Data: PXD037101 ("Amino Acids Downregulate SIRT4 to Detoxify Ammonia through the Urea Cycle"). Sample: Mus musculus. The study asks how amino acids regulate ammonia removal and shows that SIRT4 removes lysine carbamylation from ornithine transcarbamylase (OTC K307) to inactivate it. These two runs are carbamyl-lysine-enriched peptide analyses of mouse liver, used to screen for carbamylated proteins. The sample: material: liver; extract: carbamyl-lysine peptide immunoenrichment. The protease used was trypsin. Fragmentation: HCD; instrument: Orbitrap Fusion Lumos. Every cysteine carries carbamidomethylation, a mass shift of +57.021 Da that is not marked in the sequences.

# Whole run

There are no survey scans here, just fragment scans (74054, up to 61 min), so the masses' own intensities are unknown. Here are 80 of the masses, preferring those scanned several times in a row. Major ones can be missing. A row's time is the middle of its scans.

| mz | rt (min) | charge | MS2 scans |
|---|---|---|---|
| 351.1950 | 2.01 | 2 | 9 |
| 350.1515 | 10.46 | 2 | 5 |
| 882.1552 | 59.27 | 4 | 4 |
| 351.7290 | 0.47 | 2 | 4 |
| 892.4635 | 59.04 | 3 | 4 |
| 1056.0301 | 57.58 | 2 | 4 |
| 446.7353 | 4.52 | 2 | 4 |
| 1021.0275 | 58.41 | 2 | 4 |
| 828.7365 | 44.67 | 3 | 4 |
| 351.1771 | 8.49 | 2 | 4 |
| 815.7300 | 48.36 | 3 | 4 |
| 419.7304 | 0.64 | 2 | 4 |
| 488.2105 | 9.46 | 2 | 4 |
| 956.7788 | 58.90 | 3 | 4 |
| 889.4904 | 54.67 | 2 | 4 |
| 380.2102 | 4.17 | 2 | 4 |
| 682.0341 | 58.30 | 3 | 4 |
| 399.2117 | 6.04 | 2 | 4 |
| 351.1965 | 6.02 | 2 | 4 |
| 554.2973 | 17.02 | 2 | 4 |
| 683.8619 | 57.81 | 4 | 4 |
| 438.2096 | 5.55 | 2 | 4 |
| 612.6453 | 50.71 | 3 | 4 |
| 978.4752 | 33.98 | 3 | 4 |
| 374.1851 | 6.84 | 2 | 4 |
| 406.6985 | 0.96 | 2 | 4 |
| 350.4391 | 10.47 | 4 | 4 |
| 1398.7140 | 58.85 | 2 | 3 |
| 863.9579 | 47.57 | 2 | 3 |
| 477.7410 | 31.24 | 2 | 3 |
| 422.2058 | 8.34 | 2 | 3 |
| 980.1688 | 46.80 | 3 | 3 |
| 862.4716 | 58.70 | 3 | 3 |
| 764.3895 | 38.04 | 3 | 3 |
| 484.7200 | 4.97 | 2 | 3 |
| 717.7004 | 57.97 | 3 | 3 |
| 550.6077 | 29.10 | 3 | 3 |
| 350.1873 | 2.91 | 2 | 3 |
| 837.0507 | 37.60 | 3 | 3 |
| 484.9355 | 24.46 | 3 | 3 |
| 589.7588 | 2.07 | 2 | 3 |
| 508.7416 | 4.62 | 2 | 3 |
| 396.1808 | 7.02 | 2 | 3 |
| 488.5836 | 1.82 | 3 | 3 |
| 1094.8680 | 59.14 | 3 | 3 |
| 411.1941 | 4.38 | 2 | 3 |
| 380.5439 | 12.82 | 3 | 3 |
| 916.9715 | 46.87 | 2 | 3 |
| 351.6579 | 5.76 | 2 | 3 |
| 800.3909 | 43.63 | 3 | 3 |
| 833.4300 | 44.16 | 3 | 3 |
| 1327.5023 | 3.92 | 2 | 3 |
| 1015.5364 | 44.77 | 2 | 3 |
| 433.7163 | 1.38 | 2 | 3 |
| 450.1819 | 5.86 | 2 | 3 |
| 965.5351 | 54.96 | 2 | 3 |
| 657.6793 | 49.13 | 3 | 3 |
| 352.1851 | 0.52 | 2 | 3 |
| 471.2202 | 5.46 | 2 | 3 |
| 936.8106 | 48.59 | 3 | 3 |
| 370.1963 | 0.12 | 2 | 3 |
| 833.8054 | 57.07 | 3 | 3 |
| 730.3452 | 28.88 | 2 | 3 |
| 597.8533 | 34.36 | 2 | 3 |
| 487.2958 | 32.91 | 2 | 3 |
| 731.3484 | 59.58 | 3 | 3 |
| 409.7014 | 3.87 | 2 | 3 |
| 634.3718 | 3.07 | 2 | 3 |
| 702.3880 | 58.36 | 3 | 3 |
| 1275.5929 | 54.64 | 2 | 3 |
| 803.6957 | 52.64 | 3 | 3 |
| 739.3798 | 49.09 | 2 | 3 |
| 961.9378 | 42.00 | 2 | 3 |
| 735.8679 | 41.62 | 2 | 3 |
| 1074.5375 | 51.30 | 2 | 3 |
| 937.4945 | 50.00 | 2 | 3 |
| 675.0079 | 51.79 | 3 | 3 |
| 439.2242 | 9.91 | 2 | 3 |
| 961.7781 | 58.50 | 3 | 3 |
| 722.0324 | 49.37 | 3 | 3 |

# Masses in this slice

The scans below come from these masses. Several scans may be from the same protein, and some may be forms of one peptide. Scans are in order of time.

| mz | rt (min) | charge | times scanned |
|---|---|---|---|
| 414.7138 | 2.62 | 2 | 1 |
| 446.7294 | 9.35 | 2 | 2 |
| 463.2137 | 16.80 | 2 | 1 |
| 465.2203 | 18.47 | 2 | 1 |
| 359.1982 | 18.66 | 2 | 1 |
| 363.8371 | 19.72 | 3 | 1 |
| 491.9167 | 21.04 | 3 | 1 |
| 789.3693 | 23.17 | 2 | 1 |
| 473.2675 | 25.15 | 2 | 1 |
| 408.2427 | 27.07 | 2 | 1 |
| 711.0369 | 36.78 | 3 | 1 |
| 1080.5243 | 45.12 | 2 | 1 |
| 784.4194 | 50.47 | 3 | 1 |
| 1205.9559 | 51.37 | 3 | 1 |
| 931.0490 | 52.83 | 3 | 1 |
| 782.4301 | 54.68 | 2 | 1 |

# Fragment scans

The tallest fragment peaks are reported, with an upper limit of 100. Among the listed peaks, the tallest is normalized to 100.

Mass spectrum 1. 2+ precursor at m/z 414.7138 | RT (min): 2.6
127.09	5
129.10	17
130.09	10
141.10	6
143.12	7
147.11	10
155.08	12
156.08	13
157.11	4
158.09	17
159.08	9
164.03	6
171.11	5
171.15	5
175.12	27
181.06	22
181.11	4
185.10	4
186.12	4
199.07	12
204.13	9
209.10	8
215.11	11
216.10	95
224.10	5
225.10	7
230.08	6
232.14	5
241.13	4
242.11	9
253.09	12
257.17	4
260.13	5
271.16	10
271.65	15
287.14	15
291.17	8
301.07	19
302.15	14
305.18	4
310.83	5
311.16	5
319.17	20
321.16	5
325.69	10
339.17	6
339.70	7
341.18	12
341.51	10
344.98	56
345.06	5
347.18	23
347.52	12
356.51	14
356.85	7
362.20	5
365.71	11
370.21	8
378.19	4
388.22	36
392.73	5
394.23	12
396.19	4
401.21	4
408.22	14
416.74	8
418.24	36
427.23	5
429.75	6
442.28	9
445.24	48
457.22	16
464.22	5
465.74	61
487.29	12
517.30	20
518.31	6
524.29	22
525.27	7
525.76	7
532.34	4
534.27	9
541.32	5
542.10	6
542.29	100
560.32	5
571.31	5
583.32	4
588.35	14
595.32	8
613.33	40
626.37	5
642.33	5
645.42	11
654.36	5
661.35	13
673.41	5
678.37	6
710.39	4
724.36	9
Interpreted peaks: 147.11 is y1 +K, 204.13 is y2 +G, 291.17 is y3 +S, 388.22 is y4 +P, 445.24 is y5 +G, 542.29 is y6 +P, 271.65 is y6 2+, 613.33 is y7 +A, 216.10 is b2 +SQ, 287.14 is b3 +A, 129.10 is y1-H2O, 130.09 is y1-NH3, 186.12 is y2-H2O, 370.21 is y4-H2O, 427.23 is y5-H2O, 524.29 is y6-H2O, 525.27 is y6-NH3, 595.32 is y7-H2O, 724.36 is y8-NH3, 199.07 is b2-NH3, 224.10 is internal GPS-H2O, 242.11 is internal GPS, 339.17 is internal PGPS
Sequences that fit:
1) SQAPGPSGK [firm]

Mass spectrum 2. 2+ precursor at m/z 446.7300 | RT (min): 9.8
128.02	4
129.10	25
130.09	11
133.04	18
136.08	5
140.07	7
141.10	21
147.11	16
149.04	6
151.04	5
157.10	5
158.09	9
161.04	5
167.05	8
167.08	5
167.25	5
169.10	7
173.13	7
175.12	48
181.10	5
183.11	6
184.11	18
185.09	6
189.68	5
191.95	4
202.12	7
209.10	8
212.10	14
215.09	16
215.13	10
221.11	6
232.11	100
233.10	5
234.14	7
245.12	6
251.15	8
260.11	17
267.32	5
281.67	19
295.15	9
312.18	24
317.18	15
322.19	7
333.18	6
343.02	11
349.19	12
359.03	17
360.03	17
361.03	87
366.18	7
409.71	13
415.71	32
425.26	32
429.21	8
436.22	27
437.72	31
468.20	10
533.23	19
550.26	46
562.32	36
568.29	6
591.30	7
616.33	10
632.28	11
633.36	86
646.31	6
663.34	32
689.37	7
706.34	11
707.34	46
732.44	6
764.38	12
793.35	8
Interpreted peaks: 175.12 is y1 +R, 312.18 is y2 +H, 425.26 is y3 +L, 562.32 is y4 +H, 281.67 is y4 2+, 633.36 is y5 +A, 317.18 is y5 2+, 260.11 is b2 +CV, 468.20 is b4 +AH, 158.09 is y1-NH3, 295.15 is y2-NH3, 616.33 is y5-NH3, 133.04 is a1, 232.11 is a2, 437.72 is parent-H2O 2+, 322.19 is internal AHL
Sequences that fit:
1) CVAHLHR [good]

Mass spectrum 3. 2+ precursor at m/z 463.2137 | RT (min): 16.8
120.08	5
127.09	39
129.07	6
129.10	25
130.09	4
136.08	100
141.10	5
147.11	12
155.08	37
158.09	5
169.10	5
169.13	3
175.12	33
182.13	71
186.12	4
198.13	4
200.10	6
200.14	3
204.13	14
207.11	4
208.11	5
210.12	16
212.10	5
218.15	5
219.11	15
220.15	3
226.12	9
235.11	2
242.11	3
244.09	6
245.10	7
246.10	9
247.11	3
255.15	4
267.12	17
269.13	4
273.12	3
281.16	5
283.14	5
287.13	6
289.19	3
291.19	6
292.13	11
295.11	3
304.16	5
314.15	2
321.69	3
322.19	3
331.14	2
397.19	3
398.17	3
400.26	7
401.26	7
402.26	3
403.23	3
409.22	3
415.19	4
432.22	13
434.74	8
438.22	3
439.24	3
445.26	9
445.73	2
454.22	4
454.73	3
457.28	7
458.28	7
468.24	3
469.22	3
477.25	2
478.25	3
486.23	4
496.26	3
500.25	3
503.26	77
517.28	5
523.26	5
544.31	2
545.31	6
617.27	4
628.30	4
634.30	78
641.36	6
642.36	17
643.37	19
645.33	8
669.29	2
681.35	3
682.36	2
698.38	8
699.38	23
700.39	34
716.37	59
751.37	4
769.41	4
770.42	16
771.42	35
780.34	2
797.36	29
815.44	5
Interpreted peaks: 175.12 is y1 +R, 304.16 is y2 +E, 432.22 is y3 +Q, 503.26 is y4 +A, 634.30 is y5 +M, 797.36 is y6 +Y, 129.07 is b2 +GA, 292.13 is b3 +Y, 158.09 is y1-NH3, 287.13 is y2-NH3, 415.19 is y3-NH3, 486.23 is y4-NH3, 617.27 is y5-NH3, 780.34 is y6-NH3, 331.14 is internal MAQ, 136.08 is Y immonium
Sequences that fit:
1) GAYMAQER [firm]
Probable co-eluting peptide: GPAGPSGPVGK (2+, m/z 462.25): 147.11 is y1, 155.08 is b2, 204.13 is y2, 226.12 is b3, 283.14 is b4, 400.26 is y4, 457.28 is y5, 544.31 is y6, 641.36 is y7

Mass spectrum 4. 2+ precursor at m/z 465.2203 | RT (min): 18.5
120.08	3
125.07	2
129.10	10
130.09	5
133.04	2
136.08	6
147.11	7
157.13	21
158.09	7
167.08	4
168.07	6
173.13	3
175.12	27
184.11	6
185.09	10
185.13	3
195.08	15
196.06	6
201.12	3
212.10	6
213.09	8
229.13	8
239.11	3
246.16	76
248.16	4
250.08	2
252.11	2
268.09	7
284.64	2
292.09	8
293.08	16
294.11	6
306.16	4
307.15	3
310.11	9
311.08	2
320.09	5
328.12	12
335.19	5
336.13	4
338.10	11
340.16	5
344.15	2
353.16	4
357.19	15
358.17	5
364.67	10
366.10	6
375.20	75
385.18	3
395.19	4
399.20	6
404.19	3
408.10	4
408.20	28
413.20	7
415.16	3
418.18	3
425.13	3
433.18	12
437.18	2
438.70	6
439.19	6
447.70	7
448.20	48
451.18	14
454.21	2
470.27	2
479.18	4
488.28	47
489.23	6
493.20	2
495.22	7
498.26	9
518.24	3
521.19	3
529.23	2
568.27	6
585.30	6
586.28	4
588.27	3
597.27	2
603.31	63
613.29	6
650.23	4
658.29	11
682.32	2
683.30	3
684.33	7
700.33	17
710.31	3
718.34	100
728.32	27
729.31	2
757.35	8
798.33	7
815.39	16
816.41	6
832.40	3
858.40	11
Interpreted peaks: 175.12 is y1 +R, 246.16 is y2 +A, 375.20 is y3 +E, 488.28 is y4 +L, 603.31 is y5 +D, 718.34 is y6 +D, 815.39 is y7 +P, 408.20 is y7 2+, 212.10 is b2 +NP, 158.09 is y1-NH3, 229.13 is y2-NH3, 357.19 is y3-H2O, 358.17 is y3-NH3, 470.27 is y4-H2O, 585.30 is y5-H2O, 586.28 is y5-NH3, 700.33 is y6-H2O, 399.20 is y7-H2O 2+, 195.08 is b2-NH3, 310.11 is b3-NH3, 425.13 is b4-NH3, 184.11 is a2, 185.09 is internal PD-CO, 213.09 is internal PD, 328.12 is internal PDD, 344.15 is internal DDL
Sequences that fit:
1) NPDDLEAR [firm]

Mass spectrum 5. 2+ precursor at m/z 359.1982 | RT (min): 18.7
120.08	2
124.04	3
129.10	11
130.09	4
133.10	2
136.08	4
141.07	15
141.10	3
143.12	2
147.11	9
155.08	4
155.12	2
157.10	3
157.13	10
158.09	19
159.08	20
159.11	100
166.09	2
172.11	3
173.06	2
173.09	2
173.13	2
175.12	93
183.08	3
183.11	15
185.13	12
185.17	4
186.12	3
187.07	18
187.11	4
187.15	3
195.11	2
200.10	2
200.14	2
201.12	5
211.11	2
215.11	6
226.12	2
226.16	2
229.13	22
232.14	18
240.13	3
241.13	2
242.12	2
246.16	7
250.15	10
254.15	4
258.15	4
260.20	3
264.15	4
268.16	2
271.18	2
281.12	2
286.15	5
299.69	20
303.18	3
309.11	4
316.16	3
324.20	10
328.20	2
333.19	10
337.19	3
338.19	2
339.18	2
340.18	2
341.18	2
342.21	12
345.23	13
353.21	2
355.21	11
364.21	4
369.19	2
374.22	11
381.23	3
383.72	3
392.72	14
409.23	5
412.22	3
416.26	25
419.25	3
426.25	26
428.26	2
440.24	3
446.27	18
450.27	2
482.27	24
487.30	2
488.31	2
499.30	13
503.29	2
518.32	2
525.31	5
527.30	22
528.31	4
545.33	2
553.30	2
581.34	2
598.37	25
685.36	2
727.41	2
Interpreted peaks: 175.12 is y1 +R, 246.16 is y2 +A, 333.19 is y3 +S, 446.27 is y4 +I, 173.06 is b2 +DG, 158.09 is y1-NH3, 229.13 is y2-NH3, 316.16 is y3-NH3, 428.26 is y4-H2O, 528.31 is y5-NH3
Sequences that fit:
1) DGVISAR [good]

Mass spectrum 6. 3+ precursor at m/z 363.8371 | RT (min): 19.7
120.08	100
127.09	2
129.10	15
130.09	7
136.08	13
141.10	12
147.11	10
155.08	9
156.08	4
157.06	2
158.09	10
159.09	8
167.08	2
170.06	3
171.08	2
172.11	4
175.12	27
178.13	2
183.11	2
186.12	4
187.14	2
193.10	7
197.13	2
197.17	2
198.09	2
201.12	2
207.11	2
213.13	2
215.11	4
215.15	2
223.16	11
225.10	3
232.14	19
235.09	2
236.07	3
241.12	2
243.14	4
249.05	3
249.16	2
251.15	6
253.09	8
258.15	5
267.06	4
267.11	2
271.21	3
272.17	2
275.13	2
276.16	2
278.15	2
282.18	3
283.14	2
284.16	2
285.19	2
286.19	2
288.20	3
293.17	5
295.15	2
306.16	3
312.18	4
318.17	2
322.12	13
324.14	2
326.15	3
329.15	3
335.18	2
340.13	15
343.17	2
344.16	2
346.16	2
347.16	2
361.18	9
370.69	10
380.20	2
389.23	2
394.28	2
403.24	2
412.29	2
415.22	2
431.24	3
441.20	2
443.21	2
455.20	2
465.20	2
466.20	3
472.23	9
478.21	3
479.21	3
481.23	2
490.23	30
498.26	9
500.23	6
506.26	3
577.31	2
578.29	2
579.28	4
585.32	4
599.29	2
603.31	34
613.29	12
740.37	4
Interpreted peaks: 175.12 is y1 +R, 232.14 is y2 +G, 361.18 is y3 +E, 490.23 is y4 +E, 603.31 is y5 +I, 740.37 is y6 +H, 370.69 is y6 2+, 158.09 is y1-NH3, 215.11 is y2-NH3, 343.17 is y3-H2O, 207.11 is a2, 223.16 is internal HI-CO, 225.10 is internal DH-CO, 243.14 is internal IE, 251.15 is internal HI, 253.09 is internal DH, 322.12 is internal SDH-H2O, 340.13 is internal SDH, 380.20 is internal HIE, 120.08 is F immonium
Sequences that fit:
1) FSDHIEEGR [firm]

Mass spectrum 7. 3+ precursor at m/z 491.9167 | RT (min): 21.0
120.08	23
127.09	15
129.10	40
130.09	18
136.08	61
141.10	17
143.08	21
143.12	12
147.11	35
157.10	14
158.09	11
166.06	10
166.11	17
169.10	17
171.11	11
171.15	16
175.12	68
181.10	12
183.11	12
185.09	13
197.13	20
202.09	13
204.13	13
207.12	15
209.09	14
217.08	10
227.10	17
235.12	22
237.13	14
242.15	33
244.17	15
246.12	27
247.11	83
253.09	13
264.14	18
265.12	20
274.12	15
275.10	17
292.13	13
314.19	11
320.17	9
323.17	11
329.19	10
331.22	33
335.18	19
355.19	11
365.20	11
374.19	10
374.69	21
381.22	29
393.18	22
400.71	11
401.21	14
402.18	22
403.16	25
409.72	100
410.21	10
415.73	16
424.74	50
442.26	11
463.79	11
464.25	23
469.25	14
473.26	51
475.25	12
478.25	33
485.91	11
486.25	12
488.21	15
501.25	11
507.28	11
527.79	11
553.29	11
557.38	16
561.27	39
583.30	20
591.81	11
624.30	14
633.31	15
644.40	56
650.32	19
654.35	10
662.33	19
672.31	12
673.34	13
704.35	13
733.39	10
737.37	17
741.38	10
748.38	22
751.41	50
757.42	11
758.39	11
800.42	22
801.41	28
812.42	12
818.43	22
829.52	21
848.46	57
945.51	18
Interpreted peaks: 175.12 is y1 +R, 331.22 is y2 +R, 166.11 is y2 2+, 818.43 is y7, 409.72 is y7 2+, 478.25 is y8 2+ +H, 527.79 is y9 2+ +V, 591.81 is y10 2+ +Q, 673.34 is y11 2+ +Y, 292.13 is b2 +QY, 486.25 is b8 2+, 650.32 is b11 2+ +GDR, 158.09 is y1-NH3, 314.19 is y2-NH3, 633.31 is y5-NH3, 704.35 is y6-NH3, 800.42 is y7-H2O, 801.41 is y7-NH3, 400.71 is y7-H2O 2+, 401.21 is y7-NH3 2+, 469.25 is y8-H2O 2+, 583.30 is y10-NH3 2+, 274.12 is b2-H2O, 275.10 is b2-NH3, 402.18 is b3-H2O, 403.16 is b3-NH3, 501.25 is b4-H2O, 264.14 is a2, 485.91 is parent-H2O 3+, 737.37 is parent 2+, 488.21 is internal PAFGD, 120.08 is F immonium, 136.08 is Y immonium
Sequences that fit:
1) QYQVHPAFGDRR [firm]

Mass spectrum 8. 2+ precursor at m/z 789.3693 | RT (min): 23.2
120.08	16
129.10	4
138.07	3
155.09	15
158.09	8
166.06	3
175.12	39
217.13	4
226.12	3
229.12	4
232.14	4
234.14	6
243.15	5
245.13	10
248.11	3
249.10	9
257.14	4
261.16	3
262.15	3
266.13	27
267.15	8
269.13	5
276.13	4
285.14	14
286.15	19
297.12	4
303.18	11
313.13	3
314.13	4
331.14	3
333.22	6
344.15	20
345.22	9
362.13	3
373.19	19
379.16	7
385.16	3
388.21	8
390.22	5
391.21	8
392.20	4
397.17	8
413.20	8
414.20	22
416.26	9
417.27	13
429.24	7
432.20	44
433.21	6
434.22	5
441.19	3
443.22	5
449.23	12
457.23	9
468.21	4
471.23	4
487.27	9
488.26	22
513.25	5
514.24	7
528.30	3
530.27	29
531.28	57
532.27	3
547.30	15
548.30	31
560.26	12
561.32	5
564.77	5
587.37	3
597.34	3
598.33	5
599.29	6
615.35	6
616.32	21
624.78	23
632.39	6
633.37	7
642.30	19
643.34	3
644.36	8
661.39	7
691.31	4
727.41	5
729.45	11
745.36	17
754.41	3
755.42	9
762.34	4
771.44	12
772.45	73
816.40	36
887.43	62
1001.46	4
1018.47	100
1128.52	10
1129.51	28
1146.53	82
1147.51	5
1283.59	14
Interpreted peaks: 175.12 is y1 +R, 232.14 is y2 +G, 303.18 is y3 +A, 488.26 is y5 +GQ, 616.32 is y6 +Q, 745.36 is y7 +E, 373.19 is y7 2+, 816.40 is y8 +A, 887.43 is y9 +A, 1018.47 is y10 +M, 1146.53 is y11 +Q, 1283.59 is y12 +H, 642.30 is y12 2+, 432.20 is b3 +FFH, 560.26 is b4 +Q, 691.31 is b5 +M, 762.34 is b6 +A, 1147.51 is b10, 158.09 is y1-NH3, 286.15 is y3-NH3, 471.23 is y5-NH3, 599.29 is y6-NH3, 1001.46 is y10-NH3, 1128.52 is y11-H2O, 564.77 is y11-H2O 2+, 414.20 is b3-H2O, 1129.51 is b10-H2O, 267.15 is a2, 532.27 is a4, 266.13 is internal HQ, 285.14 is internal FH, 331.14 is internal QMA, 413.20 is internal FHQ, 468.21 is internal HQMA, 120.08 is F immonium
Sequences that fit:
1) FFHQMAAEQGQAGR [firm]

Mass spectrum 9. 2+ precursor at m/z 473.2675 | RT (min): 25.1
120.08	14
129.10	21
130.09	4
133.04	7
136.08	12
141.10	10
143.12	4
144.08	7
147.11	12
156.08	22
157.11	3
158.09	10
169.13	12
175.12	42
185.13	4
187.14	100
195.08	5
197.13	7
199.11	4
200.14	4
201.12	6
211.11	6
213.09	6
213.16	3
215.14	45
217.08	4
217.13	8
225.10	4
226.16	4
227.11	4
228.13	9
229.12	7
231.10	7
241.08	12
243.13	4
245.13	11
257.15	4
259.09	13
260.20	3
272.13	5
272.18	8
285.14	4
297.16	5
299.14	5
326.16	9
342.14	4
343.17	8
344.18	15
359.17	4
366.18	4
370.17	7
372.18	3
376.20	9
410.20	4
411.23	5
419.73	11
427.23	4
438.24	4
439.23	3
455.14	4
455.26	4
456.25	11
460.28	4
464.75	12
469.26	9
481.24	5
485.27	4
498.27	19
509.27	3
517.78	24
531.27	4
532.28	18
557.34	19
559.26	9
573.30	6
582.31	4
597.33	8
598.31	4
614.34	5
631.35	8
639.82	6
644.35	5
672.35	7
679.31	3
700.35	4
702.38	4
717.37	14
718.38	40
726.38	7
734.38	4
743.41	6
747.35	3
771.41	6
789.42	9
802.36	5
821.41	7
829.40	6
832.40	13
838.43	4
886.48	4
Interpreted peaks: 175.12 is y1 +R, 702.38 is y5, 789.42 is y6 +S, 559.26 is b4, 672.35 is b5 +L, 771.41 is b6 +V, 157.11 is y1-H2O, 158.09 is y1-NH3, 227.11 is b2-NH3, 644.35 is a5, 464.75 is parent-NH3 2+
Sequences that fit:
1) RSWELVR [good]

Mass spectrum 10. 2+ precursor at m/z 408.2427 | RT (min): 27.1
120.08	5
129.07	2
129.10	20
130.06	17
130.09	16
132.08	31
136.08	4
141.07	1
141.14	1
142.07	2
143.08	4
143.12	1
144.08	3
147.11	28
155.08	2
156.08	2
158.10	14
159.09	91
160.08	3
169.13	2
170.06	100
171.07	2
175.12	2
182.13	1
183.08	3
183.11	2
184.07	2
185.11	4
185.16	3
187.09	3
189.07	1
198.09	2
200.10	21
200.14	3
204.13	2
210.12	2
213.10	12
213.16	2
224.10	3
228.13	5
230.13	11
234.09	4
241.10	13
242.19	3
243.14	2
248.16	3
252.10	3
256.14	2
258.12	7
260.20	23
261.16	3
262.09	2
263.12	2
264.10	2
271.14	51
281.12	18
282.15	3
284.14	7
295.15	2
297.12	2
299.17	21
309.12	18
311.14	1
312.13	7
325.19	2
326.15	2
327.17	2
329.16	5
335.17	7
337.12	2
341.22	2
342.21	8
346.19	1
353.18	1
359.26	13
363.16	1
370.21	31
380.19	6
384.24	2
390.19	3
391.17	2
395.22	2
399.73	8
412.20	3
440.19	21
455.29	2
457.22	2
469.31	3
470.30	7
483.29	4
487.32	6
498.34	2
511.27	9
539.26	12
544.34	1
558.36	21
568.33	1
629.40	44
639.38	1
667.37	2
Interpreted peaks: 147.11 is y1 +K, 260.20 is y2 +I, 359.26 is y3 +V, 487.32 is y4 +Q, 558.36 is y5 +A, 629.40 is y6 +A, 258.12 is b2 +WA, 329.16 is b3 +A, 457.22 is b4 +Q, 129.10 is y1-H2O, 130.09 is y1-NH3, 242.19 is y2-H2O, 469.31 is y4-H2O, 470.30 is y4-NH3, 440.19 is b4-NH3, 539.26 is b5-NH3, 230.13 is a2, 399.73 is parent-NH3 2+, 271.14 is internal AAQ, 299.17 is internal AQV, 341.22 is internal QVI, 370.21 is internal AAQV, 159.09 is W immonium
Sequences that fit:
1) WAAQVIK [firm]

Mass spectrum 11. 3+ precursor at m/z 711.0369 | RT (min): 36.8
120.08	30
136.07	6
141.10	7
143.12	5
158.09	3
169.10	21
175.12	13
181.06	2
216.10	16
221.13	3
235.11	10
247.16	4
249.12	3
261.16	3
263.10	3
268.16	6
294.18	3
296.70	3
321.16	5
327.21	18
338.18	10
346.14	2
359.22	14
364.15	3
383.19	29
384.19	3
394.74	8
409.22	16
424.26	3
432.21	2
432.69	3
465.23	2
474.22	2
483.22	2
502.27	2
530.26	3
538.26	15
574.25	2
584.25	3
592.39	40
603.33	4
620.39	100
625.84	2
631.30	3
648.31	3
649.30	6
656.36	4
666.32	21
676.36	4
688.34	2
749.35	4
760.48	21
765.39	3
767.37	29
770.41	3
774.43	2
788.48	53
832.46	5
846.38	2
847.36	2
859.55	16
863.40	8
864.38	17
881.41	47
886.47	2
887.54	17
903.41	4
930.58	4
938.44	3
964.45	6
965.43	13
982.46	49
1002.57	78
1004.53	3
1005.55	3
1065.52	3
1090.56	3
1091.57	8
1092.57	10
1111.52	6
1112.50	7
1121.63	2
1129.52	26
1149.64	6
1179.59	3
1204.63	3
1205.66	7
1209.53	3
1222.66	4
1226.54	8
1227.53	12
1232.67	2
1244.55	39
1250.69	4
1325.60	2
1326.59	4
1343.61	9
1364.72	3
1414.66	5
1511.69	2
Interpreted peaks: 175.12 is y1 +R, 338.18 is y2 +Y, 409.22 is y3 +A, 538.26 is y4 +E, 666.32 is y5 +Q, 767.37 is y6 +T, 384.19 is y6 2+, 881.41 is y7 +N, 982.46 is y8 +T, 1129.52 is y9 +F, 1244.55 is y10 +D, 1343.61 is y11 +V, 1414.66 is y12 +A, 1511.69 is y13 +P, 327.21 is b3 +AVR, 424.26 is b4 +P, 261.16 is b5 2+ +P, 620.39 is b6 +V, 359.22 is b7 2+ +P, 788.48 is b8 +A, 394.74 is b8 2+, 887.54 is b9 +V, 1002.57 is b10 +D, 1149.64 is b11 +F, 1250.69 is b12 +T, 625.84 is b12 2+, 1364.72 is b13 +N, 158.09 is y1-NH3, 321.16 is y2-NH3, 648.31 is y5-H2O, 649.30 is y5-NH3, 749.35 is y6-H2O, 863.40 is y7-H2O, 864.38 is y7-NH3, 432.21 is y7-H2O 2+, 432.69 is y7-NH3 2+, 964.45 is y8-H2O, 965.43 is y8-NH3, 483.22 is y8-NH3 2+, 1111.52 is y9-H2O, 1112.50 is y9-NH3, 1226.54 is y10-H2O, 1227.53 is y10-NH3, 1325.60 is y11-H2O, 1326.59 is y11-NH3, 1232.67 is b12-H2O, 143.12 is a2, 592.39 is a6, 760.48 is a8, 859.55 is a9, 141.10 is internal PA-CO, 169.10 is internal PA, 216.10 is internal TN, 221.13 is internal FT-CO, 235.11 is internal AY, 249.12 is internal FT, 263.10 is internal DF, 268.16 is internal VPA, 294.18 is internal PPV, 346.14 is internal DFT-H2O, 364.15 is internal DFT, 383.19 is internal PAVD, 530.26 is internal PAVDF, 120.08 is F immonium, 136.07 is Y immonium
Sequences that fit:
1) AVRPPVPAVDFTNTQEAYR [firm]

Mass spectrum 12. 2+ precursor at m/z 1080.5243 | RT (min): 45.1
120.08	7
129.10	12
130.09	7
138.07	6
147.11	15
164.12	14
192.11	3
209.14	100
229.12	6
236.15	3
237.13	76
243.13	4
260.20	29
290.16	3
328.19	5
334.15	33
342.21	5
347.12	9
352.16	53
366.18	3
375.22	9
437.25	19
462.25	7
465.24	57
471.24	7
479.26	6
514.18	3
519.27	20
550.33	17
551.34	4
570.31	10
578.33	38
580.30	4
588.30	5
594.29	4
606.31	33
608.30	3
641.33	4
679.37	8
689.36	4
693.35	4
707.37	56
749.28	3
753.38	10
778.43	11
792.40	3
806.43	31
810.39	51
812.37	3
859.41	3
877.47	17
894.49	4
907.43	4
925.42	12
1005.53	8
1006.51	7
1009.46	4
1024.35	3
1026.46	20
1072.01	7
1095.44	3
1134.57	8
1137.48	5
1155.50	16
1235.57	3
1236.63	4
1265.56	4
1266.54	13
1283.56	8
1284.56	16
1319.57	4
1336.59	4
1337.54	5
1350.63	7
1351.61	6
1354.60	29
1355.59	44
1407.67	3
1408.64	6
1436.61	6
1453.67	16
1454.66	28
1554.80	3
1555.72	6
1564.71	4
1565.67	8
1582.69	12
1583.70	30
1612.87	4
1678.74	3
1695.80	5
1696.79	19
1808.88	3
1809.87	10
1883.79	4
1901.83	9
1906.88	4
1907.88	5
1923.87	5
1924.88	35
Interpreted peaks: 147.11 is y1 +K, 260.20 is y2 +L, 375.22 is y3 +D, 462.25 is y4 +S, 519.27 is y5 +G, 606.31 is y6 +S, 753.38 is y7 +F, 810.39 is y8 +G, 925.42 is y9 +D, 1026.46 is y10 +T, 1155.50 is y11 +E, 1283.56 is y12 +Q, 1354.60 is y13 +A, 1453.67 is y14 +V, 1582.69 is y15 +E, 1695.80 is y16 +L, 1808.88 is y17 +L, 1923.87 is y18 +D, 237.13 is b2 +HV, 352.16 is b3 +D, 465.24 is b4 +L, 578.33 is b5 +L, 707.37 is b6 +E, 806.43 is b7 +V, 877.47 is b8 +A, 1005.53 is b9 +Q, 1134.57 is b10 +E, 1350.63 is b12 +TD, 1407.67 is b13 +G, 129.10 is y1-H2O, 130.09 is y1-NH3, 588.30 is y6-H2O, 792.40 is y8-H2O, 907.43 is y9-H2O, 1009.46 is y10-NH3, 1137.48 is y11-H2O, 1265.56 is y12-H2O, 1266.54 is y12-NH3, 1336.59 is y13-H2O, 1564.71 is y15-H2O, 1565.67 is y15-NH3, 1678.74 is y16-NH3, 1906.88 is y18-NH3, 334.15 is b3-H2O, 689.36 is b6-H2O, 812.37 is b15-H2O 2+, 1883.79 is b18-NH3, 209.14 is a2, 437.25 is a4, 550.33 is a5, 679.37 is a6, 1072.01 is parent-NH3 2+, 229.12 is internal DL, 243.13 is internal LE, 328.19 is internal VDL, 347.12 is internal SGSD, 471.24 is internal DLLE, 120.08 is F immonium, 1355.59 is y13 isotope, 1454.66 is y14 isotope, 1907.88 is y18-NH3 isotope
Sequences that fit:
1) HVDLLEVAQETDGFSGSDLK [firm]

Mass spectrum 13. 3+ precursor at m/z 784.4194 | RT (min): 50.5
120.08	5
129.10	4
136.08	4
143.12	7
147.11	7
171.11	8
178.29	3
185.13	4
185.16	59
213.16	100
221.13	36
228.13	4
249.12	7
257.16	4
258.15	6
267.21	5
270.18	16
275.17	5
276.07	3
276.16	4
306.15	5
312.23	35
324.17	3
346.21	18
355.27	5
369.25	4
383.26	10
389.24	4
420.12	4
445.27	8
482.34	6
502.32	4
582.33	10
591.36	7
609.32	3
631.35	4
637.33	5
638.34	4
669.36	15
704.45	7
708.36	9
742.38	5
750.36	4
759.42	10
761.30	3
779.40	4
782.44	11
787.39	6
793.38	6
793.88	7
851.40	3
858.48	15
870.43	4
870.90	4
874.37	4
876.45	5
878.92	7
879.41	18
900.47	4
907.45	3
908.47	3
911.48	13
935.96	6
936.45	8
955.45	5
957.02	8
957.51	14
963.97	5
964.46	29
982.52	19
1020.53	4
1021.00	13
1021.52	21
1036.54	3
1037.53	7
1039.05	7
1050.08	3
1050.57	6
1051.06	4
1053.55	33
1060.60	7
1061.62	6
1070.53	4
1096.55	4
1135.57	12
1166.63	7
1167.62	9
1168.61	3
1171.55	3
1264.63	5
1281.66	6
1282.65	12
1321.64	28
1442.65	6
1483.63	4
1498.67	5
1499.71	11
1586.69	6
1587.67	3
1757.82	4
Interpreted peaks: 147.11 is y1 +K, 275.17 is y2 +Q, 346.21 is y3 +A, 445.27 is y4 +V, 582.33 is y5 +H, 669.36 is y6 +S, 782.44 is y7 +L, 911.48 is y8 +E, 982.52 is y9 +A, 1053.55 is y10 +A, 1281.66 is y12 +DI, 793.38 is y15 2+ +SGC, 878.92 is y17 2+ +GN, 963.97 is y19 2+ +GL, 1020.53 is y20 2+ +I, 213.16 is b2 +VL, 312.23 is b3 +V, 482.34 is b5 +IG, 1039.05 is b21 2+, 129.10 is y1-H2O, 257.16 is y2-H2O, 258.15 is y2-NH3, 1036.54 is y10-NH3, 1264.63 is y12-NH3, 955.45 is y19-NH3 2+, 185.16 is a2, 143.12 is internal IG-CO, 171.11 is internal IG, 185.13 is internal IA, 228.13 is internal GLG, 270.18 is internal VIG, 324.17 is internal SHV, 383.26 is internal LVIG, 420.12 is internal SGCD, 793.88 is y15 2+ isotope
Sequences that fit:
1) VLVIGLGNSGCDIAAELSHVAQK [firm]

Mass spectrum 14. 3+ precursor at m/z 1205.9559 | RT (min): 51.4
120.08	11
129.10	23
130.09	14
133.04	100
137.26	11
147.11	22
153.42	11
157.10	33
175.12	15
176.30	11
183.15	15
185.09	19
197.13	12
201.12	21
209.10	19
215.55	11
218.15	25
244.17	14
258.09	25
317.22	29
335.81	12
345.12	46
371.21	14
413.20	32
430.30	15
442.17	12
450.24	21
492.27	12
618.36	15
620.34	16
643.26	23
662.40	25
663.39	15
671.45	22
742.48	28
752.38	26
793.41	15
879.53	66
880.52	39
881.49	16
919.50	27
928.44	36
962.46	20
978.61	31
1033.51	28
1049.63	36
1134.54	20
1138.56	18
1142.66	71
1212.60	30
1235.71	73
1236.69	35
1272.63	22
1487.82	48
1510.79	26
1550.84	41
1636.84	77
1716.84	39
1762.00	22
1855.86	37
Interpreted peaks: 147.11 is y1 +K, 218.15 is y2 +A, 317.22 is y3 +V, 430.30 is y4 +I, 671.45 is y6 +LQ, 742.48 is y7 +A, 879.53 is y8 +H, 978.61 is y9 +V, 1049.63 is y10 +A, 1235.71 is y11 +W, 618.36 is y11 2+, 185.09 is b2 +SP, 345.12 is b3 +C, 643.26 is b6 +PSN, 129.10 is y1-H2O, 130.09 is y1-NH3, 201.12 is y2-NH3, 157.10 is a2, 413.20 is internal PISD, 450.24 is internal HALQ, 663.39 is internal PIQRPA, 133.04 is C(cam) immonium
Sequences that fit:
1) SPCPSNPIQRPAYQGSNPISDIWAVHALQIVAK picked at isotope +1 [fair]
2) SPCPSN(+0.98)PIQRPAYQGSNPISDIWAVHALQIVAK [speculative]

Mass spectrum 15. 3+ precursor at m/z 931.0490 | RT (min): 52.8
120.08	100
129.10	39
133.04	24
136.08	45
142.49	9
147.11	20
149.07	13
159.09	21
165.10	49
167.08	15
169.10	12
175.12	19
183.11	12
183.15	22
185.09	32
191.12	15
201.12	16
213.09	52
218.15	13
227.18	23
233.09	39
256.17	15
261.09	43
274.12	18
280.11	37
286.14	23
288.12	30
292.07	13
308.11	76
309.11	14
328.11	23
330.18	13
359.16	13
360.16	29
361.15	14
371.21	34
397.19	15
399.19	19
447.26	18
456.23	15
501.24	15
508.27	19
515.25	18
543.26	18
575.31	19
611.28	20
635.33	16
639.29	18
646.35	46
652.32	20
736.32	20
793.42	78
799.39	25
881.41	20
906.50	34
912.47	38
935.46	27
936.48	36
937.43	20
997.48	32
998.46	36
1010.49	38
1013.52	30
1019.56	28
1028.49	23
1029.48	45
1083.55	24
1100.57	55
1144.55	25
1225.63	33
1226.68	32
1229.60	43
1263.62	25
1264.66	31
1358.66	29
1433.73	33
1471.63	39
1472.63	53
Interpreted peaks: 147.11 is y1 +K, 371.21 is y3 +HS, 639.29 is y5 +MH, 997.48 is y8 +PNF, 1144.55 is y9 +F, 1471.63 is y12 +PDD, 736.32 is y12 2+, 261.09 is b2 +EM, 129.10 is y1-H2O, 233.09 is a2, 120.08 is F immonium, 133.04 is C(cam) immonium, 136.08 is Y immonium, 1472.63 is y12 isotope
Sequences that fit:
1) EMMCFPDFPYPDDFPNFMHHSK picked at isotope +2 [fair]

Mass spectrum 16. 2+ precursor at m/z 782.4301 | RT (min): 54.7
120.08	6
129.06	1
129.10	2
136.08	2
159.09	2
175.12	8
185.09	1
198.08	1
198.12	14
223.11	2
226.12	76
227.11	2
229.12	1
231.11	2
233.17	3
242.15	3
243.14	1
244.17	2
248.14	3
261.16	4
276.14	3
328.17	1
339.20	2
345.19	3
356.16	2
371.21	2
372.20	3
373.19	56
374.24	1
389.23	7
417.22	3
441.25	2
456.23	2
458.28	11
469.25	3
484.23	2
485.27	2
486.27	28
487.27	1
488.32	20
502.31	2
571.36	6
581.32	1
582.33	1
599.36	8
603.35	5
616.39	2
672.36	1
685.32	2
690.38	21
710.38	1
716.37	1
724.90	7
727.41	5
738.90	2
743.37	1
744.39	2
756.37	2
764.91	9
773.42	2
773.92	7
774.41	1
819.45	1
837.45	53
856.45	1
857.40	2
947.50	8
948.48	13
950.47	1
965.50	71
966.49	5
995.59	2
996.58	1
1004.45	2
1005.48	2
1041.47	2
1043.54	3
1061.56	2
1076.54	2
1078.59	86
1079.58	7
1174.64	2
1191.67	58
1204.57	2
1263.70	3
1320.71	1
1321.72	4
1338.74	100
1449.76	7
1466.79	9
Interpreted peaks: 175.12 is y1 +R, 488.32 is y4 +VLT, 603.35 is y5 +D, 690.38 is y6 +S, 837.45 is y7 +F, 965.50 is y8 +Q, 1078.59 is y9 +L, 1191.67 is y10 +L, 1338.74 is y11 +F, 1466.79 is y12 +Q, 226.12 is b2 +PQ, 373.19 is b3 +F, 486.27 is b4 +L, 599.36 is b5 +L, 727.41 is b6 +Q, 1076.54 is b9 +FSD, 672.36 is y6-H2O, 947.50 is y8-H2O, 948.48 is y8-NH3, 1061.56 is y9-NH3, 1174.64 is y10-NH3, 1321.72 is y11-NH3, 1449.76 is y12-NH3, 724.90 is y12-H2O 2+, 356.16 is b3-NH3, 469.25 is b4-NH3, 582.33 is b5-NH3, 198.12 is a2, 345.19 is a3, 458.28 is a4, 571.36 is a5, 773.92 is parent-NH3 2+, 233.17 is internal FL-CO, 242.15 is internal LQ, 261.16 is internal FL, 120.08 is F immonium
Sequences that fit:
1) PQFLLQFSDVLTR [firm]

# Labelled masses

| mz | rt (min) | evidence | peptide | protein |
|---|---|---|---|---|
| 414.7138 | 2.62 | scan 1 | SQAPGPSGK | Adhfe1 |
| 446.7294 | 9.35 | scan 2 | CVAHLHR | Sltm |
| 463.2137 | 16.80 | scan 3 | GAYMAQER | Prodh |
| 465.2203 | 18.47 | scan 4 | NPDDLEAR | Adhfe1 |
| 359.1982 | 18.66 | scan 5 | DGVISAR | Prodh |
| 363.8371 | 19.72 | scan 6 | FSDHIEEGR | Fmo3 |
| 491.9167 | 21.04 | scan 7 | QYQVHPAFGDRR | Prodh |
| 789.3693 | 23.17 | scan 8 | FFHQMAAEQGQAGR | Prodh |
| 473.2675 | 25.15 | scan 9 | RSWELVR | Prodh |
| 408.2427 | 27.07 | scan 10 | WAAQVIK | Fmo3 |
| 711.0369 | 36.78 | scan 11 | AVRPPVPAVDFTNTQEAYR | Prodh |
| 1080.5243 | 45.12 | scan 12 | HVDLLEVAQETDGFSGSDLK | Atad1 |
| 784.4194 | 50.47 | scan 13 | VLVIGLGNSGCDIAAELSHVAQK | Fmo3 |
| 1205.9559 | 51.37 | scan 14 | SPCPSNPIQRPAYQGSNPISDIWAVHALQIVAK picked at isotope +1 (uncertain) | Adhfe1 |
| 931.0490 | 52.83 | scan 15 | EMMCFPDFPYPDDFPNFMHHSK picked at isotope +2 (uncertain) | Fmo3, if the peptide is right |
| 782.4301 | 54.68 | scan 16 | PQFLLQFSDVLTR | Prodh |

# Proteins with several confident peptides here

- Scans 1, 4 and 14: 3 peptides of Hydroxyacid-oxoacid transhydrogenase, mitochondrial (Adhfe1, Q8R0N6). These scans cover residues 31-39, 258-290 and 298-305 of its 465 residues.
- Scans 3, 5, 7, 8, 9, 11 and 16: 7 peptides of Proline dehydrogenase 1, mitochondrial (Prodh, Q9WU79). These scans cover residues 44-62, 65-71, 179-197, 240-252, 256-269 and 443-450 of its 599 residues.
- Scans 6, 10 and 13: 3 peptides of Flavin-containing monooxygenase 3 (Fmo3, P97501). These scans cover residues 43-51, 187-209 and 388-394 of its 534 residues. Scan 15 may belong here too.